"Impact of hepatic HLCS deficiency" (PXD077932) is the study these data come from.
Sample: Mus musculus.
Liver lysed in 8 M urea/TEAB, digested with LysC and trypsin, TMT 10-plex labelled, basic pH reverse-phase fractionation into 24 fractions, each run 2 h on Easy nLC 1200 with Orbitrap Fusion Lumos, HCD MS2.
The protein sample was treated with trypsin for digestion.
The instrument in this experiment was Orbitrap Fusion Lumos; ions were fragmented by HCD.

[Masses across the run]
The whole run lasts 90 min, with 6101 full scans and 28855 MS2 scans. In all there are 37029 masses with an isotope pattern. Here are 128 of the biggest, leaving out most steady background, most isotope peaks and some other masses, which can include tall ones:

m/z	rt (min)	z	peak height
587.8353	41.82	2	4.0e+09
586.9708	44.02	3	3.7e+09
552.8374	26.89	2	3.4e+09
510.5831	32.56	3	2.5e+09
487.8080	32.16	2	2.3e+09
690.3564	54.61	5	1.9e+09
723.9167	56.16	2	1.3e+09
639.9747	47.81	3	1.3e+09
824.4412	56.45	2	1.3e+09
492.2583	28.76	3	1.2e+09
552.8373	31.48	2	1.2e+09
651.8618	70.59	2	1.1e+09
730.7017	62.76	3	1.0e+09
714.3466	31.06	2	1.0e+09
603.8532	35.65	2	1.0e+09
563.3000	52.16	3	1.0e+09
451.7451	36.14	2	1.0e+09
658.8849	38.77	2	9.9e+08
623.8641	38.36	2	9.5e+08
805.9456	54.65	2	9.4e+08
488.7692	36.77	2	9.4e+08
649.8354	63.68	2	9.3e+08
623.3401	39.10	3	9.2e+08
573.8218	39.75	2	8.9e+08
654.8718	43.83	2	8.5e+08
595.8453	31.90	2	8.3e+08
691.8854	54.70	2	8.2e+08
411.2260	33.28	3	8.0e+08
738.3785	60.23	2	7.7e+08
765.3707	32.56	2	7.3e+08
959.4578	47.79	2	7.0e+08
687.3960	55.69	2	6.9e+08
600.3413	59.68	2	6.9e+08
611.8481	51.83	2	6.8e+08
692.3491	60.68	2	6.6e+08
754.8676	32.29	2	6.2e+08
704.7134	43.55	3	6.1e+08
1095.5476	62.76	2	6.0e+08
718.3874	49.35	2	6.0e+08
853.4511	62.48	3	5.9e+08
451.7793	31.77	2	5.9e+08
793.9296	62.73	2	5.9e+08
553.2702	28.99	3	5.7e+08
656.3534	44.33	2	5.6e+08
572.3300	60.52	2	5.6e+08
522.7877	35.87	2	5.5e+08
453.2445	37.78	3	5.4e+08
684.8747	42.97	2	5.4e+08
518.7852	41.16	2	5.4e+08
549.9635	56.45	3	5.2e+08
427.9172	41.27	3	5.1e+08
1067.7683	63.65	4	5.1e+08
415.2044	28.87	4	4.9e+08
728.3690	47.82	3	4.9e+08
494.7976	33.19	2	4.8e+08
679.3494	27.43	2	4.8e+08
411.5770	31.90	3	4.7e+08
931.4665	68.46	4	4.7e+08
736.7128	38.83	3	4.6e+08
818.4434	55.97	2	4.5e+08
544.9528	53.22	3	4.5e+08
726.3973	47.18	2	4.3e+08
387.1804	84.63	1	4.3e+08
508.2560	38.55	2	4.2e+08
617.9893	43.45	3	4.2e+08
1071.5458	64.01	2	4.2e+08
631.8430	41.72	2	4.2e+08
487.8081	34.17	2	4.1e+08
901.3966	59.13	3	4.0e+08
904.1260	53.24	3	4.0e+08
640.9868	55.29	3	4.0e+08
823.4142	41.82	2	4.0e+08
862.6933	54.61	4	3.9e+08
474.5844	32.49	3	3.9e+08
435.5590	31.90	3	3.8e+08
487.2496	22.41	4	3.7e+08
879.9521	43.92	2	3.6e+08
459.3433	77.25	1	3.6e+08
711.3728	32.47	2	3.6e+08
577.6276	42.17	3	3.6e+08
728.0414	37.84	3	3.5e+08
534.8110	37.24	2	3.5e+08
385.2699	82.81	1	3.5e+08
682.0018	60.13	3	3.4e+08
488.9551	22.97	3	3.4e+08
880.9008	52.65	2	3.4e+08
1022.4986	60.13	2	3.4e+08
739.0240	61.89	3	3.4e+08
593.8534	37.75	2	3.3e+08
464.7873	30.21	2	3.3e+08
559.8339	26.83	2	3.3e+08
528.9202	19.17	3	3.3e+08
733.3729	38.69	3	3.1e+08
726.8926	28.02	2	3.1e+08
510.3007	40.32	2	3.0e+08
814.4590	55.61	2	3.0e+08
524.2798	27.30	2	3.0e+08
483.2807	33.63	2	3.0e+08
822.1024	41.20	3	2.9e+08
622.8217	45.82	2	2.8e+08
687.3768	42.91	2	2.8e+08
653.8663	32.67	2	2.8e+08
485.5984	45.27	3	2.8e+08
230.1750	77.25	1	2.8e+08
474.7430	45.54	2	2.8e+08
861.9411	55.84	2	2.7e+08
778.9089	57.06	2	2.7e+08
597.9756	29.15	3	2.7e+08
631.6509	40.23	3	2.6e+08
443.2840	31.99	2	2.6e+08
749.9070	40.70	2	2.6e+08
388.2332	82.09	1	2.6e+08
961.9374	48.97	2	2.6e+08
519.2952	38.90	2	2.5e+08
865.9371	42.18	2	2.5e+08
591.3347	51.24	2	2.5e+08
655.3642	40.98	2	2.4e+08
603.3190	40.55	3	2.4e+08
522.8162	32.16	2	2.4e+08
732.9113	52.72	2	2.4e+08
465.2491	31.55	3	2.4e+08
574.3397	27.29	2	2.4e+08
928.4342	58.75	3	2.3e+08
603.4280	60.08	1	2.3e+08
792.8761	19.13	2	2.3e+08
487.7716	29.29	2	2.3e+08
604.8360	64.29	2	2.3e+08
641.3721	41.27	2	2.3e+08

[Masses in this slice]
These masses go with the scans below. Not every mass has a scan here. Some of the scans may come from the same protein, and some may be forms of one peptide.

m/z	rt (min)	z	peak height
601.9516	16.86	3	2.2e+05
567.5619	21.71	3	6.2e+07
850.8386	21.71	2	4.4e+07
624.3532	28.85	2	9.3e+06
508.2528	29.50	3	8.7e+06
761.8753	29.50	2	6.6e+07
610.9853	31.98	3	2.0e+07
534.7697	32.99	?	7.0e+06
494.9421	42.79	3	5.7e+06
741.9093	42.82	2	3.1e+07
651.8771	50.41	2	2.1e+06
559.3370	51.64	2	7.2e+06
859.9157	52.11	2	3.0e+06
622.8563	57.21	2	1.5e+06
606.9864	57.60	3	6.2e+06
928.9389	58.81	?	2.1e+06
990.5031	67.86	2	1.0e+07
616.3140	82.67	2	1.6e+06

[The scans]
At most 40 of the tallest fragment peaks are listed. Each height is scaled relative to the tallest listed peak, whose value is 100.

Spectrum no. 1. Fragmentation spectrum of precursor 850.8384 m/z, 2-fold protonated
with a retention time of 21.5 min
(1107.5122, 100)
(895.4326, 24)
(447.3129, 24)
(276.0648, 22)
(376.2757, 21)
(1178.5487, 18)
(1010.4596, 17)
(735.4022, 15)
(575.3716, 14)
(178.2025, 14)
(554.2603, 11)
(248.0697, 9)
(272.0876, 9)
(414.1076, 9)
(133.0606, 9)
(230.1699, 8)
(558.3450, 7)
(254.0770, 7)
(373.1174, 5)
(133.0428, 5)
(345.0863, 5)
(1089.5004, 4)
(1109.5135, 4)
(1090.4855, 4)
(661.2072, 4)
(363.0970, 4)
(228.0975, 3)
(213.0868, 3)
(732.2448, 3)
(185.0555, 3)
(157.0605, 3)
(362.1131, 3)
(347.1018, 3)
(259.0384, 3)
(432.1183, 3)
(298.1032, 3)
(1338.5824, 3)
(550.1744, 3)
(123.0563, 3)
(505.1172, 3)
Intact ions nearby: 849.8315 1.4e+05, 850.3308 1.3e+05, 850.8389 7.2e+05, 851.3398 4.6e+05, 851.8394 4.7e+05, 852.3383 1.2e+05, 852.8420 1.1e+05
Annotation:
- 1107.5122: y7
- 895.4326: y5
- 447.3129: y2
- 276.0648: b2
- 376.2757: y1
- 1178.5487: y8
- 1010.4596: y6
- 735.4022: y4
- 575.3716: y3
- 554.2603: y7(2+)
- 248.0697: a2
- 230.1699: whole tag
- 558.3450: y3-NH3
- 373.1174: PDC[Carbamidomethyl] internal
- 133.0428: immonium C(cam)
- 345.0863: b3-H2O
- 1089.5004: y7-H2O
- 1090.4855: y7-NH3
- 661.2072: PDC[Carbamidomethyl]C[Carbamidomethyl]Q internal
- 363.0970: b3
- 213.0868: PD internal
- 732.2448: PDC[Carbamidomethyl]C[Carbamidomethyl]QA internal
- 1338.5824: y9
- 505.1172: b4-H2O
Potential peptides: {"DC[Carbamidomethyl]SC[Carbamidomethyl]APDC[Carbamidomethyl]C[Carbamidomethyl]QAK[TMT6plex]": "almost certain"}
Source protein: Alanine--glyoxylate aminotransferase 2, mitochondrial (Agxt2, Q3UEG6)

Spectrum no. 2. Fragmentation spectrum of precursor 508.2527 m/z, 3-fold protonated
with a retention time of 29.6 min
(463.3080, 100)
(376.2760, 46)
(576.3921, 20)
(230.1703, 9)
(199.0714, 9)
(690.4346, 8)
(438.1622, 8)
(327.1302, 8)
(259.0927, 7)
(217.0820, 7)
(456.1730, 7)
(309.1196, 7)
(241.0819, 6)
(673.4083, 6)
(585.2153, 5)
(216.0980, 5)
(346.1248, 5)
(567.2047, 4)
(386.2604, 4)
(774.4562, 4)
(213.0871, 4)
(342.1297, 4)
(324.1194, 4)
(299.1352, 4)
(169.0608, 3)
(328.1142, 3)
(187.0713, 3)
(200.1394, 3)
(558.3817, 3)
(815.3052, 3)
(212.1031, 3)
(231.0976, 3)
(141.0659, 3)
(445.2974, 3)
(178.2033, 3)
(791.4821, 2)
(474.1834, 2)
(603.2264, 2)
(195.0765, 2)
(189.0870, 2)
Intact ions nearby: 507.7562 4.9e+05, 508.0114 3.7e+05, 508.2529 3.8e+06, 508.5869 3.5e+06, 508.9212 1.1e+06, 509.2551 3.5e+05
Annotation:
- 463.3080: y2
- 376.2760: y1
- 576.3921: y3
- 230.1703: whole tag
- 199.0714: SE-H2O internal
- 690.4346: y4
- 327.1302: b4-H2O
- 259.0927: EE internal
- 217.0820: SE internal
- 456.1730: b5-H2O
- 241.0819: EE-H2O internal
- 673.4083: y4-NH3
- 585.2153: b6-H2O
- 216.0980: TN internal
- 346.1248: SEE internal
- 774.4562: y5-NH3
- 213.0871: ET-H2O internal
- 169.0608: b2-H2O
- 328.1142: SEE-H2O internal
- 187.0713: b2
- 558.3817: y3-H2O
- 815.3052: b8-H2O
- 231.0976: ET internal
- 445.2974: y2-H2O
- 791.4821: y5
- 474.1834: b5
- 603.2264: b6
- 189.0870: SE-CO internal
Potential peptides: {"EGASEEETNLSK[TMT6plex]": "almost certain"}
Source protein: Carboxylesterase 1C (Ces1c, P23953)

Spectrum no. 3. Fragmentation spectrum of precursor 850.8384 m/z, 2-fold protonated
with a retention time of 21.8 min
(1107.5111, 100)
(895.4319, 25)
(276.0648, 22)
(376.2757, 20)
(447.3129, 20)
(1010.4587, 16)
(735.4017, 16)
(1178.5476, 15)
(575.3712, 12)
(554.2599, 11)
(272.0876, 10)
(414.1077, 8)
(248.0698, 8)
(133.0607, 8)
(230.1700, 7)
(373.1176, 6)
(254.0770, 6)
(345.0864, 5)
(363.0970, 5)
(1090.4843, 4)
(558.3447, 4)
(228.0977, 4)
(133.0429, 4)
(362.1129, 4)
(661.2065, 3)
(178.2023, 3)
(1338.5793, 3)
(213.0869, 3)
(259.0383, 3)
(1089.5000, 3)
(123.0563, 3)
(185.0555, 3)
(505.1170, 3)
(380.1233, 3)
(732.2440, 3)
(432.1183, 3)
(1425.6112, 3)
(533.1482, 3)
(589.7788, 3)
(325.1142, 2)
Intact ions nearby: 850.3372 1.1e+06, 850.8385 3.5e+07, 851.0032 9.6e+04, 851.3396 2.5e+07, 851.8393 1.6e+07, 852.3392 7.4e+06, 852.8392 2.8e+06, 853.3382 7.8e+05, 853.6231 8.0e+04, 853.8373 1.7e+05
Same precursor as scan 1 and at about the same time. The peaks in common include that scan's y3, y4, y5, y6, y7, y7(2+), y8 and y9.
Annotation:
- 1107.5111: y7
- 895.4319: y5
- 276.0648: b2
- 376.2757: y1
- 447.3129: y2
- 1010.4587: y6
- 735.4017: y4
- 1178.5476: y8
- 575.3712: y3
- 554.2599: y7(2+)
- 248.0698: a2
- 230.1700: whole tag
- 373.1176: PDC[Carbamidomethyl] internal
- 345.0864: b3-H2O
- 363.0970: b3
- 1090.4843: y7-NH3
- 558.3447: y3-NH3
- 133.0429: immonium C(cam)
- 661.2065: PDC[Carbamidomethyl]C[Carbamidomethyl]Q internal
- 1338.5793: y9
- 213.0869: PD internal
- 1089.5000: y7-H2O
- 505.1170: b4-H2O
- 732.2440: PDC[Carbamidomethyl]C[Carbamidomethyl]QA internal
- 1425.6112: y10
- 533.1482: PDC[Carbamidomethyl]C[Carbamidomethyl] internal
- 589.7788: y8(2+)
Potential peptides: {"DC[Carbamidomethyl]SC[Carbamidomethyl]APDC[Carbamidomethyl]C[Carbamidomethyl]QAK[TMT6plex]": "almost certain"}
Source protein: Alanine--glyoxylate aminotransferase 2, mitochondrial (Agxt2, Q3UEG6)

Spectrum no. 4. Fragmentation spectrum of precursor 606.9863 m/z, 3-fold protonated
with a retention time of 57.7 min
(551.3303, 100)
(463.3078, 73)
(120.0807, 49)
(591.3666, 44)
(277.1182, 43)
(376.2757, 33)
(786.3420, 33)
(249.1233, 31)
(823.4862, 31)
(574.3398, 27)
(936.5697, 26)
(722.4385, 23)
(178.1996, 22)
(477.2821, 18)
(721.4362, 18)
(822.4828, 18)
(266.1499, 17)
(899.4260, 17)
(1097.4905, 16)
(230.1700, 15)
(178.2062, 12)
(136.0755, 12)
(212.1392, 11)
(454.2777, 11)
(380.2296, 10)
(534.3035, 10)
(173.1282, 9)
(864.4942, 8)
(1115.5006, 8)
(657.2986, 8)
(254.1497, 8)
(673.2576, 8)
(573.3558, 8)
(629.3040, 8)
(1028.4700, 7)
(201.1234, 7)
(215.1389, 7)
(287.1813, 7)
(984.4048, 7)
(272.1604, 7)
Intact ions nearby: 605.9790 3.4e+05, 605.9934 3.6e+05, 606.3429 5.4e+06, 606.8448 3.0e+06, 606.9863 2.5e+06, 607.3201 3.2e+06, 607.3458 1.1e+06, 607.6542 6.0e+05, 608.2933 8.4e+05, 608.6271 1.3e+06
Annotation:
- 463.3078: y2
- 591.3666: y3
- 376.2757: y1
- 786.3420: b6
- 574.3398: y3-NH3
- 899.4260: b7
- 1097.4905: b9-H2O
- 230.1700: whole tag
- 136.0755: immonium Y
- 1115.5006: b9
- 657.2986: b5
- 573.3558: y3-H2O
- 629.3040: a5
- 1028.4700: b8
- 201.1234: a2
- 287.1813: y3-H2O(2+)
Potential peptides: {"LDYQHEIESLQSK[TMT6plex]": "almost certain"}
Source protein: CAP-Gly domain-containing linker protein 1 (Clip1, Q922J3)

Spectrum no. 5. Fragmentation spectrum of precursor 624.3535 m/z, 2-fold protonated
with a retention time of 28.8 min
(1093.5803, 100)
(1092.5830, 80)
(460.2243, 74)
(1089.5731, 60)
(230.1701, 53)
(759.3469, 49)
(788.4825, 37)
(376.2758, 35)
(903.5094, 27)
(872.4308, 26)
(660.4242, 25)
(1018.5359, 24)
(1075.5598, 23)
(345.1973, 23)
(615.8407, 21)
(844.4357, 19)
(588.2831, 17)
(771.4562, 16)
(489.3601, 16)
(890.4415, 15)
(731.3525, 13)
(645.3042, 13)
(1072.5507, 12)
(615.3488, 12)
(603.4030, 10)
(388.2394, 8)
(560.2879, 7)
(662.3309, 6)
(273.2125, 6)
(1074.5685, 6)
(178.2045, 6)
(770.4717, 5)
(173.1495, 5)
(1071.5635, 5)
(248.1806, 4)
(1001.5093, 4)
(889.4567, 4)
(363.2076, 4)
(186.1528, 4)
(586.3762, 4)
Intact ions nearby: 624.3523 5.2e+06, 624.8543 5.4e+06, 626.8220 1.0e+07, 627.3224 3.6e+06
Annotation:
- 460.2243: b2
- 230.1701: whole tag
- 759.3469: b5
- 788.4825: y5
- 376.2758: y1
- 903.5094: y6
- 872.4308: b6
- 660.4242: y4
- 345.1973: b1
- 615.8407: precursor-NH3(2+)
- 844.4357: a6
- 588.2831: b3
- 771.4562: y5-NH3
- 489.3601: y2
- 731.3525: a5
- 645.3042: b4
- 615.3488: precursor-H2O(2+)
- 603.4030: y3
- 560.2879: a3
- 586.3762: y3-NH3
Potential peptides: {"[TMT6plex]-DDQGNLK[TMT6plex]": "almost certain"}
Source protein: 17S U2 SnRNP complex component HTATSF1 (Htatsf1, Q8BGC0)

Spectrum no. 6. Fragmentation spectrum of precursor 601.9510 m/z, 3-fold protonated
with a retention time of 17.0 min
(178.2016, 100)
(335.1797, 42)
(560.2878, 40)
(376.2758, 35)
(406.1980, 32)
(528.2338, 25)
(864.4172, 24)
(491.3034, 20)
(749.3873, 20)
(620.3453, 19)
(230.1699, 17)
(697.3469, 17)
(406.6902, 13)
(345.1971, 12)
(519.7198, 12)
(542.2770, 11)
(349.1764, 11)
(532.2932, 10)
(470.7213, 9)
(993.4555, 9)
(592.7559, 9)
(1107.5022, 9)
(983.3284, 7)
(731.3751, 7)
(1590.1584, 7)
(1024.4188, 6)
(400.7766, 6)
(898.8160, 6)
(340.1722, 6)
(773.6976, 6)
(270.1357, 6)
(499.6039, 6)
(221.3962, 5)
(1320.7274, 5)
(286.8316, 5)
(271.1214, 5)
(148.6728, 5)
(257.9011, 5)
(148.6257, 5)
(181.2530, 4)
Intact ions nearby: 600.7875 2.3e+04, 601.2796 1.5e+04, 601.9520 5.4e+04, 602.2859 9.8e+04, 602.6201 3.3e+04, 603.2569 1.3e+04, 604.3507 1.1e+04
Annotation:
- 560.2878: b3
- 376.2758: y1
- 406.1980: b5(2+)
- 528.2338: b7(2+)
- 864.4172: y5
- 491.3034: y2
- 749.3873: y4
- 620.3453: y3
- 230.1699: whole tag
- 697.3469: b4
- 345.1971: b1
- 519.7198: b7-NH3(2+)
- 542.2770: b3-H2O
- 349.1764: b4(2+)
- 532.2932: a3
- 470.7213: b6(2+)
- 993.4555: y6
- 592.7559: b8(2+)
- 1107.5022: y7
- 731.3751: y4-H2O
- 340.1722: b4-H2O(2+)
Potential peptides: {"[TMT6plex]-DQSHNEN[Deamidated]EEDK[TMT6plex]": "almost certain"}
Source protein: Bifunctional coenzyme A synthase (Coasy, Q9DBL7)

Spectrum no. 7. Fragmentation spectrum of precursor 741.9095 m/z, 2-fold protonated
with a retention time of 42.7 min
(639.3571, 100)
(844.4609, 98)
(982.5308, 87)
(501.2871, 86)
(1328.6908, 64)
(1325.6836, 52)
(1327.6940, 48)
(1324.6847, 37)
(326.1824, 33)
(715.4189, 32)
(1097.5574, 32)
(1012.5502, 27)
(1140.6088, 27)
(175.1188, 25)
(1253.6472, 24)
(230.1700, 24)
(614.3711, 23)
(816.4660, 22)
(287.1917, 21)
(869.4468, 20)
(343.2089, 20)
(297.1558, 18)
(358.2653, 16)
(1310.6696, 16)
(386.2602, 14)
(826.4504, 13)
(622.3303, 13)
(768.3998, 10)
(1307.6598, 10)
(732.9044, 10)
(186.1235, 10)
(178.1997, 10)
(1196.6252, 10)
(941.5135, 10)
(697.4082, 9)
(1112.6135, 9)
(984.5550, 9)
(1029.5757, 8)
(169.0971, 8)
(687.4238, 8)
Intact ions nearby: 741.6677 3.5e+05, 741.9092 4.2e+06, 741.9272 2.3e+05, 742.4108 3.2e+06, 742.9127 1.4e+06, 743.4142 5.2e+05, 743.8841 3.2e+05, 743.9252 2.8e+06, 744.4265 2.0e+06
Annotation:
- 639.3571: y6
- 844.4609: b6
- 982.5308: y9
- 501.2871: b3
- 326.1824: y3-NH3
- 715.4189: b5
- 1097.5574: y10
- 1012.5502: b8
- 1140.6088: b9
- 175.1188: y1
- 230.1700: whole tag
- 614.3711: b4
- 816.4660: a6
- 287.1917: b1
- 869.4468: y8
- 343.2089: y3
- 297.1558: PAQ internal
- 358.2653: a2
- 386.2602: b2
- 826.4504: b6-H2O
- 622.3303: y6-NH3
- 768.3998: y7
- 732.9044: precursor-H2O(2+)
- 1196.6252: y11
- 941.5135: b7
- 697.4082: b5-H2O
- 1112.6135: a9
- 984.5550: a8
- 169.0971: PA internal
- 687.4238: a5
Potential peptides: {"[TMT6plex]-GVDLTEPAQPAR": "almost certain"}
Source protein: Ras-related protein Rab-5A (Rab5a, Q9CQD1)

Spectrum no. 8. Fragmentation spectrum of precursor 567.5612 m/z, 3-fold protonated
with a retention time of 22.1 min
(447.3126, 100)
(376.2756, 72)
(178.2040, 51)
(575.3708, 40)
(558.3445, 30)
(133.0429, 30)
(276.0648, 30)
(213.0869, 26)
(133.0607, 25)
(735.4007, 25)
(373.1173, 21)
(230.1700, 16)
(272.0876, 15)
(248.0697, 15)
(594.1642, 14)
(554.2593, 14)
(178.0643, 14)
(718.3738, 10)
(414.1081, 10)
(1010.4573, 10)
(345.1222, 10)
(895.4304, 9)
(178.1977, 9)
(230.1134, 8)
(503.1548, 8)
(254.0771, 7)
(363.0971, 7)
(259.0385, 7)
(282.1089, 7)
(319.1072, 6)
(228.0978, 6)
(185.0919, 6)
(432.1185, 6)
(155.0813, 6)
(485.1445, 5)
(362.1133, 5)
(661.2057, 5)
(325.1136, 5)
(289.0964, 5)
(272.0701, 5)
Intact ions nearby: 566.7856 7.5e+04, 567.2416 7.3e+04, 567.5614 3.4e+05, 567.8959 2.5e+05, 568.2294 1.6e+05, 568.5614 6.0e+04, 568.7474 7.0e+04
The same neutral mass as scan 1, at another charge. Recurring here: that scan's b3, y1, y2, y3, y4, y5, y6 and y7(2+).
Annotation:
- 447.3126: y2
- 376.2756: y1
- 575.3708: y3
- 558.3445: y3-NH3
- 133.0429: immonium C(cam)
- 276.0648: b2
- 213.0869: PD internal
- 735.4007: y4
- 373.1173: PDC[Carbamidomethyl] internal
- 230.1700: whole tag
- 248.0697: a2
- 594.1642: b5
- 554.2593: y7(2+)
- 718.3738: y4-NH3
- 1010.4573: y6
- 895.4304: y5
- 363.0971: b3
- 319.1072: SC[Carbamidomethyl]A internal
- 185.0919: PD-CO internal
- 661.2057: PDC[Carbamidomethyl]C[Carbamidomethyl]Q internal
- 289.0964: C[Carbamidomethyl]Q internal
Potential peptides: {"DC[Carbamidomethyl]SC[Carbamidomethyl]APDC[Carbamidomethyl]C[Carbamidomethyl]QAK[TMT6plex]": "almost certain"}
Source protein: Alanine--glyoxylate aminotransferase 2, mitochondrial (Agxt2, Q3UEG6)

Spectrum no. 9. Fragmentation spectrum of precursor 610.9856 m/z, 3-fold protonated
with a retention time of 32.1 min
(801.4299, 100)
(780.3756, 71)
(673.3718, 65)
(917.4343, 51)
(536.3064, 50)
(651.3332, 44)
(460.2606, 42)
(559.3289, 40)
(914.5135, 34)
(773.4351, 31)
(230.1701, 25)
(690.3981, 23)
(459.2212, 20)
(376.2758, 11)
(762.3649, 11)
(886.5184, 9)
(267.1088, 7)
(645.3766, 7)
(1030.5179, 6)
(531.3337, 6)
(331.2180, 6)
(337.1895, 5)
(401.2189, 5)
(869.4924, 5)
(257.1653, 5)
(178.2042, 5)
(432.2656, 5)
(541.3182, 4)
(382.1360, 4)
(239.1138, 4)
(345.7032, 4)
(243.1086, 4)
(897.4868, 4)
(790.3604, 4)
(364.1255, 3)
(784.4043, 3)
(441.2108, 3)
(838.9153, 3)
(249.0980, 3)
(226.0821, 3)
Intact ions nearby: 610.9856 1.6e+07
Annotation:
- 801.4299: b5
- 780.3756: y4
- 673.3718: b4
- 917.4343: y5
- 536.3064: y2
- 651.3332: y3
- 460.2606: b2
- 559.3289: b3
- 914.5135: b6
- 773.4351: a5
- 230.1701: whole tag
- 459.2212: y5(2+)
- 376.2758: y1
- 762.3649: y4-H2O
- 886.5184: a6
- 267.1088: HE internal
- 645.3766: a4
- 1030.5179: y6
- 531.3337: a3
- 331.2180: b1
- 432.2656: a2
- 541.3182: b3-H2O
- 382.1360: HED internal
- 239.1138: HE-CO internal
- 243.1086: NQ internal
- 897.4868: b6-NH3
- 364.1255: HED-H2O internal
- 784.4043: b5-NH3
- 249.0980: HE-H2O internal
Potential peptides: {"[TMT6plex]-TEVNQIHEDC[Carbamidomethyl]K[TMT6plex]": "almost certain"}
Source protein: Alanine--glyoxylate aminotransferase 2, mitochondrial (Agxt2, Q3UEG6)

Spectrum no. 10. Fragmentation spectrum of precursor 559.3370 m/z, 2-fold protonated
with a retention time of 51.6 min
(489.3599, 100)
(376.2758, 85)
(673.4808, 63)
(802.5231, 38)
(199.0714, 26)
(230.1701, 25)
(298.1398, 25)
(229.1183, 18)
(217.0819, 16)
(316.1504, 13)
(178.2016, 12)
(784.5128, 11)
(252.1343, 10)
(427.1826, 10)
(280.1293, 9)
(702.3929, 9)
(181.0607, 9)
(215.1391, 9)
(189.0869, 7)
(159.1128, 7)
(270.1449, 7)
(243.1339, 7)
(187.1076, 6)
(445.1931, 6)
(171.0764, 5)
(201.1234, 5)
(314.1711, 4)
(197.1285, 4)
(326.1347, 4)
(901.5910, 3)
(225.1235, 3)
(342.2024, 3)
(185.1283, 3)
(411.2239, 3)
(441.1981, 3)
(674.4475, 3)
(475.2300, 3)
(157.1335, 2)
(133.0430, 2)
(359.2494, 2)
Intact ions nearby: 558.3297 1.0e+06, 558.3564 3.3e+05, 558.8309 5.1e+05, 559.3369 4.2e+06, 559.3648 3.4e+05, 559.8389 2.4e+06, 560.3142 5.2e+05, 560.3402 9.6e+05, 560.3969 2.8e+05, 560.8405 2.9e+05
Annotation:
- 489.3599: y2
- 376.2758: y1
- 673.4808: y4
- 802.5231: y5
- 199.0714: b2-H2O
- 230.1701: whole tag
- 298.1398: b3-H2O
- 229.1183: VE internal
- 217.0819: b2
- 316.1504: b3
- 784.5128: y5-H2O
- 427.1826: b4-H2O
- 215.1391: EL-CO internal
- 189.0869: a2
- 159.1128: SV-CO internal
- 243.1339: EL internal
- 187.1076: SV internal
- 445.1931: b4
- 201.1234: VE-CO internal
- 314.1711: ELA internal
- 901.5910: y6
- 225.1235: EL-H2O internal
- 342.2024: VEL internal
- 185.1283: LA internal
- 157.1335: LA-CO internal
- 359.2494: y1-NH3
Potential peptides: {"ESVELALK[TMT6plex]": "almost certain"}
Source protein: 17S U2 SnRNP complex component HTATSF1 (Htatsf1, Q8BGC0)

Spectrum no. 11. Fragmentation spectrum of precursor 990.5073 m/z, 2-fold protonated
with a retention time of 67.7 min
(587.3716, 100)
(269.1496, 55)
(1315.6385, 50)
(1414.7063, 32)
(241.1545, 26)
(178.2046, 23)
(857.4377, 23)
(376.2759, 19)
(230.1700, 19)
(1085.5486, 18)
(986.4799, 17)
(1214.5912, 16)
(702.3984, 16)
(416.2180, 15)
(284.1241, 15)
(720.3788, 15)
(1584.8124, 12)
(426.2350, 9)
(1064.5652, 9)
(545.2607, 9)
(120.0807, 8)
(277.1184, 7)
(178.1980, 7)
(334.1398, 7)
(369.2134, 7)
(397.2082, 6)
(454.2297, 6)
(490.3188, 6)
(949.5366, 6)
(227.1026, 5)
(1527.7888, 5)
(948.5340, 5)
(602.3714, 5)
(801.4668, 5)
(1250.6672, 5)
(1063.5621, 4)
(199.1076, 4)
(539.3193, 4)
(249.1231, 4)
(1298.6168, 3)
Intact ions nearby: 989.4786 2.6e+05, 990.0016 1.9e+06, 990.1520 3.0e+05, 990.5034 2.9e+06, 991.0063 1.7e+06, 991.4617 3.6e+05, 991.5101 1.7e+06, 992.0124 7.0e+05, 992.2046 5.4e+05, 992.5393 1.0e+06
Annotation: no assignments
Potential peptides: no reliable match

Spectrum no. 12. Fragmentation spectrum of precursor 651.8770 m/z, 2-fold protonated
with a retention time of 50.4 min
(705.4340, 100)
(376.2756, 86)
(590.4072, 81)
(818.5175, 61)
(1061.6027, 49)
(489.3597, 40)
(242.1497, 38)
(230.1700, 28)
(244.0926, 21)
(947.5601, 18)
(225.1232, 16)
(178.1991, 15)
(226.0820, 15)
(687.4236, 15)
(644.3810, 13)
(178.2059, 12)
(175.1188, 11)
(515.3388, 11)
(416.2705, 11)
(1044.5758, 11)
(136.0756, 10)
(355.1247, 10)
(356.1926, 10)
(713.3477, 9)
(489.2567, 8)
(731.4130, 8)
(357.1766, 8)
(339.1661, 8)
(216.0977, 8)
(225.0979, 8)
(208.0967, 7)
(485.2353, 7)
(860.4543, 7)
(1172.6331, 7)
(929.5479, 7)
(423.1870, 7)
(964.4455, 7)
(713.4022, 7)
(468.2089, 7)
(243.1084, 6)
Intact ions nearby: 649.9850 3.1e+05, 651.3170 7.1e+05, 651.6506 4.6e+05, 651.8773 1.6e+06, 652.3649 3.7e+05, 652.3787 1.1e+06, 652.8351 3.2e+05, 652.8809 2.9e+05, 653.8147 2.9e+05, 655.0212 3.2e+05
Annotation:
- 705.4340: y4
- 376.2756: y1
- 590.4072: y3
- 818.5175: y5
- 1061.6027: y7
- 489.3597: y2
- 242.1497: b2
- 230.1700: whole tag
- 244.0926: NE internal
- 947.5601: y6
- 225.1232: b2-NH3
- 226.0820: NE-H2O internal
- 687.4236: y4-H2O
- 1044.5758: y7-NH3
- 356.1926: b3
- 713.3477: b6
- 357.1766: NEL internal
- 339.1661: b3-NH3
- 216.0977: NE-CO internal
- 485.2353: b4
- 1172.6331: y8-NH3
- 929.5479: y6-H2O
- 468.2089: b4-NH3
- 243.1084: QN internal
Potential peptides: {"LQNELDTLK[TMT6plex]": "almost certain"}
Source protein: CAP-Gly domain-containing linker protein 1 (Clip1, Q922J3)

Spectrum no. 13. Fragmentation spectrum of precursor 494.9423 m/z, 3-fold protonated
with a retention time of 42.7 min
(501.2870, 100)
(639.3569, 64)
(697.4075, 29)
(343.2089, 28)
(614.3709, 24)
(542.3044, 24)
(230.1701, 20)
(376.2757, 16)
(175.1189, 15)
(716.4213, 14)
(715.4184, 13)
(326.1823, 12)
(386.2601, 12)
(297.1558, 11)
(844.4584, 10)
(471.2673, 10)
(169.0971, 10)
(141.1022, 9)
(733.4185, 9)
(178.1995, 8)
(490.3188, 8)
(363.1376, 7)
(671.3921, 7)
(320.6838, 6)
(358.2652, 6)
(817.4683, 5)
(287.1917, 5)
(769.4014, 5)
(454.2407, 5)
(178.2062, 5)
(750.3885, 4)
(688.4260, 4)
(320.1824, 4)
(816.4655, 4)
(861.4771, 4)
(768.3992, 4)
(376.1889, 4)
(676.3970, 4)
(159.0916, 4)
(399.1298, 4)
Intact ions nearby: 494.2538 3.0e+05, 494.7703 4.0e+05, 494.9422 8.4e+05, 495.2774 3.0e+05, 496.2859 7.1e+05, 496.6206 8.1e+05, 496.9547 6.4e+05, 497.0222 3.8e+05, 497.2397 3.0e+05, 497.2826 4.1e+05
Same neutral mass as scan 7, at another charge and at about the same time. The peaks in common include scan 7's b3, b4, b5, b6, y1, y3, y6 and y7.
Annotation:
- 501.2870: b3
- 639.3569: y6
- 697.4075: b5-H2O
- 343.2089: y3
- 614.3709: b4
- 542.3044: y5
- 230.1701: whole tag
- 175.1189: y1
- 715.4184: b5
- 326.1823: y3-NH3
- 386.2601: b2
- 297.1558: PAQ internal
- 844.4584: b6
- 471.2673: y4
- 169.0971: PA internal
- 141.1022: PA-CO internal
- 358.2652: a2
- 287.1917: b1
- 454.2407: y4-NH3
- 750.3885: y7-H2O
- 320.1824: y6(2+)
- 816.4655: a6
- 768.3992: y7
- 376.1889: y7-NH3(2+)
Potential peptides: {"[TMT6plex]-GVDLTEPAQPAR": "almost certain"}
Source protein: Ras-related protein Rab-5A (Rab5a, Q9CQD1)

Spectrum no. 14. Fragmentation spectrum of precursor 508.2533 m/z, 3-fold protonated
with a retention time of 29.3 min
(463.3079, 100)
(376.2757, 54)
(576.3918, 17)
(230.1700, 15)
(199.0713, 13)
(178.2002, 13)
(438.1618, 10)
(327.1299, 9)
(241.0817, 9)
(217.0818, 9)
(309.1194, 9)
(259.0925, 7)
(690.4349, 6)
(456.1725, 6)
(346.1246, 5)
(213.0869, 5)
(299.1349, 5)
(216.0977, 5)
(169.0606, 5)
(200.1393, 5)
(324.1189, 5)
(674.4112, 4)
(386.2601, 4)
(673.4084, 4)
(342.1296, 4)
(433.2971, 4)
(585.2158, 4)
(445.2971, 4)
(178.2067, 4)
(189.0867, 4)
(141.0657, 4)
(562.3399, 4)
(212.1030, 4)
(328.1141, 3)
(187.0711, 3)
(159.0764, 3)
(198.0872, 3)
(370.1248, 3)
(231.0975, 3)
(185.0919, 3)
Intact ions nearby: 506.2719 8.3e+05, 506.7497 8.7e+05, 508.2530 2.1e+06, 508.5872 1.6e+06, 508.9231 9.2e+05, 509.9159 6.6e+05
Same precursor as scan 2 and at about the same time. Shared peaks include that scan's b2, y1, y2, y3 and y4.
Annotation:
- 463.3079: y2
- 376.2757: y1
- 576.3918: y3
- 230.1700: whole tag
- 199.0713: SE-H2O internal
- 327.1299: b4-H2O
- 241.0817: EE-H2O internal
- 217.0818: SE internal
- 259.0925: EE internal
- 690.4349: y4
- 456.1725: b5-H2O
- 346.1246: SEE internal
- 213.0869: ET-H2O internal
- 216.0977: TN internal
- 169.0606: b2-H2O
- 673.4084: y4-NH3
- 585.2158: b6-H2O
- 445.2971: y2-H2O
- 189.0867: SE-CO internal
- 328.1141: SEE-H2O internal
- 187.0711: b2
- 159.0764: a2
- 198.0872: TN-H2O internal
- 231.0975: ET internal
Potential peptides: {"EGASEEETNLSK[TMT6plex]": "highly likely"}
Source protein: Carboxylesterase 1C (Ces1c, P23953)

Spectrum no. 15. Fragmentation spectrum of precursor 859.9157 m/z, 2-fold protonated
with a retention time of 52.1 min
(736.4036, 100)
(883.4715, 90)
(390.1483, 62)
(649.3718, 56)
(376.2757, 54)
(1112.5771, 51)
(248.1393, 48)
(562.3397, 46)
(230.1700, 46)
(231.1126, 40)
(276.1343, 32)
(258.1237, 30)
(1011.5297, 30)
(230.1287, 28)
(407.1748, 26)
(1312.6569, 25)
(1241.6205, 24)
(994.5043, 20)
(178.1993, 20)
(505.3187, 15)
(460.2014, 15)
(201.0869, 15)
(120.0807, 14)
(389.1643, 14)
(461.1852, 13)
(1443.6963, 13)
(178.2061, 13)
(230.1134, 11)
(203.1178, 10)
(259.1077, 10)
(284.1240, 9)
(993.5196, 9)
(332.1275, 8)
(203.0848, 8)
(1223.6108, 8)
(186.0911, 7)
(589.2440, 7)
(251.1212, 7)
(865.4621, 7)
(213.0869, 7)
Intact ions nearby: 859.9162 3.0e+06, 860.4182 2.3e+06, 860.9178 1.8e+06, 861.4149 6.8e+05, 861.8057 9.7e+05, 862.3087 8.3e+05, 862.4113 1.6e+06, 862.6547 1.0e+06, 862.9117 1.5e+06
Annotation:
- 736.4036: y5
- 883.4715: y6
- 390.1483: b3-NH3
- 649.3718: y4
- 376.2757: y1
- 1112.5771: y8
- 248.1393: a2
- 562.3397: y3
- 230.1700: whole tag
- 276.1343: b2
- 258.1237: b2-H2O
- 1011.5297: y7
- 407.1748: b3
- 1312.6569: y10
- 1241.6205: y9
- 994.5043: y7-NH3
- 505.3187: y2
- 460.2014: b4-H2O
- 201.0869: AE internal
- 120.0807: immonium F
- 389.1643: b3-H2O
- 461.1852: b4-NH3
- 1443.6963: y11
- 230.1134: TQ internal
- 259.1077: b2-NH3
- 993.5196: y7-H2O
- 332.1275: MAE internal
- 203.0848: MA internal
- 1223.6108: y9-H2O
- 589.2440: b5-H2O
- 865.4621: y6-H2O
Potential peptides: {"QFMAETQFSSGEK[TMT6plex]": "almost certain"}
Source protein: Caprin-1 (Caprin1, Q60865)

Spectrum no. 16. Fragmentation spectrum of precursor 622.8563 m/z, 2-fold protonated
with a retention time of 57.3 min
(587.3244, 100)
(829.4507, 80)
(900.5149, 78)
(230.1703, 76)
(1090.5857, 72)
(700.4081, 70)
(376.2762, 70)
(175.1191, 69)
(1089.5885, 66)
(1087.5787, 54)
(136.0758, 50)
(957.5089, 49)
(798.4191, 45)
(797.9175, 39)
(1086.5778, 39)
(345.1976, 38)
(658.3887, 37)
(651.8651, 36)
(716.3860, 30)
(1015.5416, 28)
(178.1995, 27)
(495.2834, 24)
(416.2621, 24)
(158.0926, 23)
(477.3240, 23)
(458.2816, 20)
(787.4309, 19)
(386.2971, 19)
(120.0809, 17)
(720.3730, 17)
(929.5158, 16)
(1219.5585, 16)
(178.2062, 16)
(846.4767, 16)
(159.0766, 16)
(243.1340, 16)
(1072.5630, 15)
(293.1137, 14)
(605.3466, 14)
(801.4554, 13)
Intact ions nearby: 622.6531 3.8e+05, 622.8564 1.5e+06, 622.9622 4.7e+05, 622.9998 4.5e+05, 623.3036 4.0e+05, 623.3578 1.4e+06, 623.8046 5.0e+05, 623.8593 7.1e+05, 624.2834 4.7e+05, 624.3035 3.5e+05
Annotation:
- 587.3244: b3
- 829.4507: b5
- 900.5149: y7
- 230.1703: whole tag
- 700.4081: b4
- 175.1191: y1
- 957.5089: b6
- 345.1976: b1
- 658.3887: y5
- 416.2621: y3
- 158.0926: y1-NH3
- 458.2816: b2
- 787.4309: y6
- 929.5158: a6
- 243.1340: LE internal
- 801.4554: a5
Potential peptides: {"[TMT6plex]-DLELEQLR": "almost certain"}
Source protein: GRIP and coiled-coil domain-containing protein 1 (Gcc1, Q9D4H2)

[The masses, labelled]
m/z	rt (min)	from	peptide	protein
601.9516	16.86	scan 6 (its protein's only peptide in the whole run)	[TMT6plex]-DQSHNEN[Deamidated]EEDK[TMT6plex]	Coasy (rests on one peptide)
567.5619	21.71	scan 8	DC[Carbamidomethyl]SC[Carbamidomethyl]APDC[Carbamidomethyl]C[Carbamidomethyl]QAK[TMT6plex]	Agxt2
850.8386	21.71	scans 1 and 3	DC[Carbamidomethyl]SC[Carbamidomethyl]APDC[Carbamidomethyl]C[Carbamidomethyl]QAK[TMT6plex]	Agxt2
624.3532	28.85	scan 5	[TMT6plex]-DDQGNLK[TMT6plex]	Htatsf1
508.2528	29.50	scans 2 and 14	EGASEEETNLSK[TMT6plex]	Ces1c
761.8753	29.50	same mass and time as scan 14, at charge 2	EGASEEETNLSK[TMT6plex]	Ces1c
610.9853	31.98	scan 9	[TMT6plex]-TEVNQIHEDC[Carbamidomethyl]K[TMT6plex]	Agxt2
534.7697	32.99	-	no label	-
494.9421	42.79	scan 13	[TMT6plex]-GVDLTEPAQPAR	Rab5a
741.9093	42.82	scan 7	[TMT6plex]-GVDLTEPAQPAR	Rab5a
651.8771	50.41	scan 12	LQNELDTLK[TMT6plex]	Clip1
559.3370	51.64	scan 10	ESVELALK[TMT6plex]	Htatsf1
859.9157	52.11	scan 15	QFMAETQFSSGEK[TMT6plex]	Caprin1
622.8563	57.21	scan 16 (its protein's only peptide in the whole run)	[TMT6plex]-DLELEQLR	Gcc1 (rests on one peptide)
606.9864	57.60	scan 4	LDYQHEIESLQSK[TMT6plex]	Clip1
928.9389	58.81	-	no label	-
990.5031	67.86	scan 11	no label	-
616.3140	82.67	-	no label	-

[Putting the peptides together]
- Scans 1, 3, 8 and 9: 2 peptides of Alanine--glyoxylate aminotransferase 2, mitochondrial (Agxt2, Q3UEG6). These scans cover residues 250-261 and 454-464 of its 513 residues.
- Scans 4 and 12: 2 peptides of CAP-Gly domain-containing linker protein 1 (Clip1, Q922J3). These scans cover residues 621-633 and 1072-1080 of its 1391 residues.
- Scans 5 and 10: 2 peptides of 17S U2 SnRNP complex component HTATSF1 (Htatsf1, Q8BGC0). These scans cover residues 176-182 and 193-200 of its 757 residues.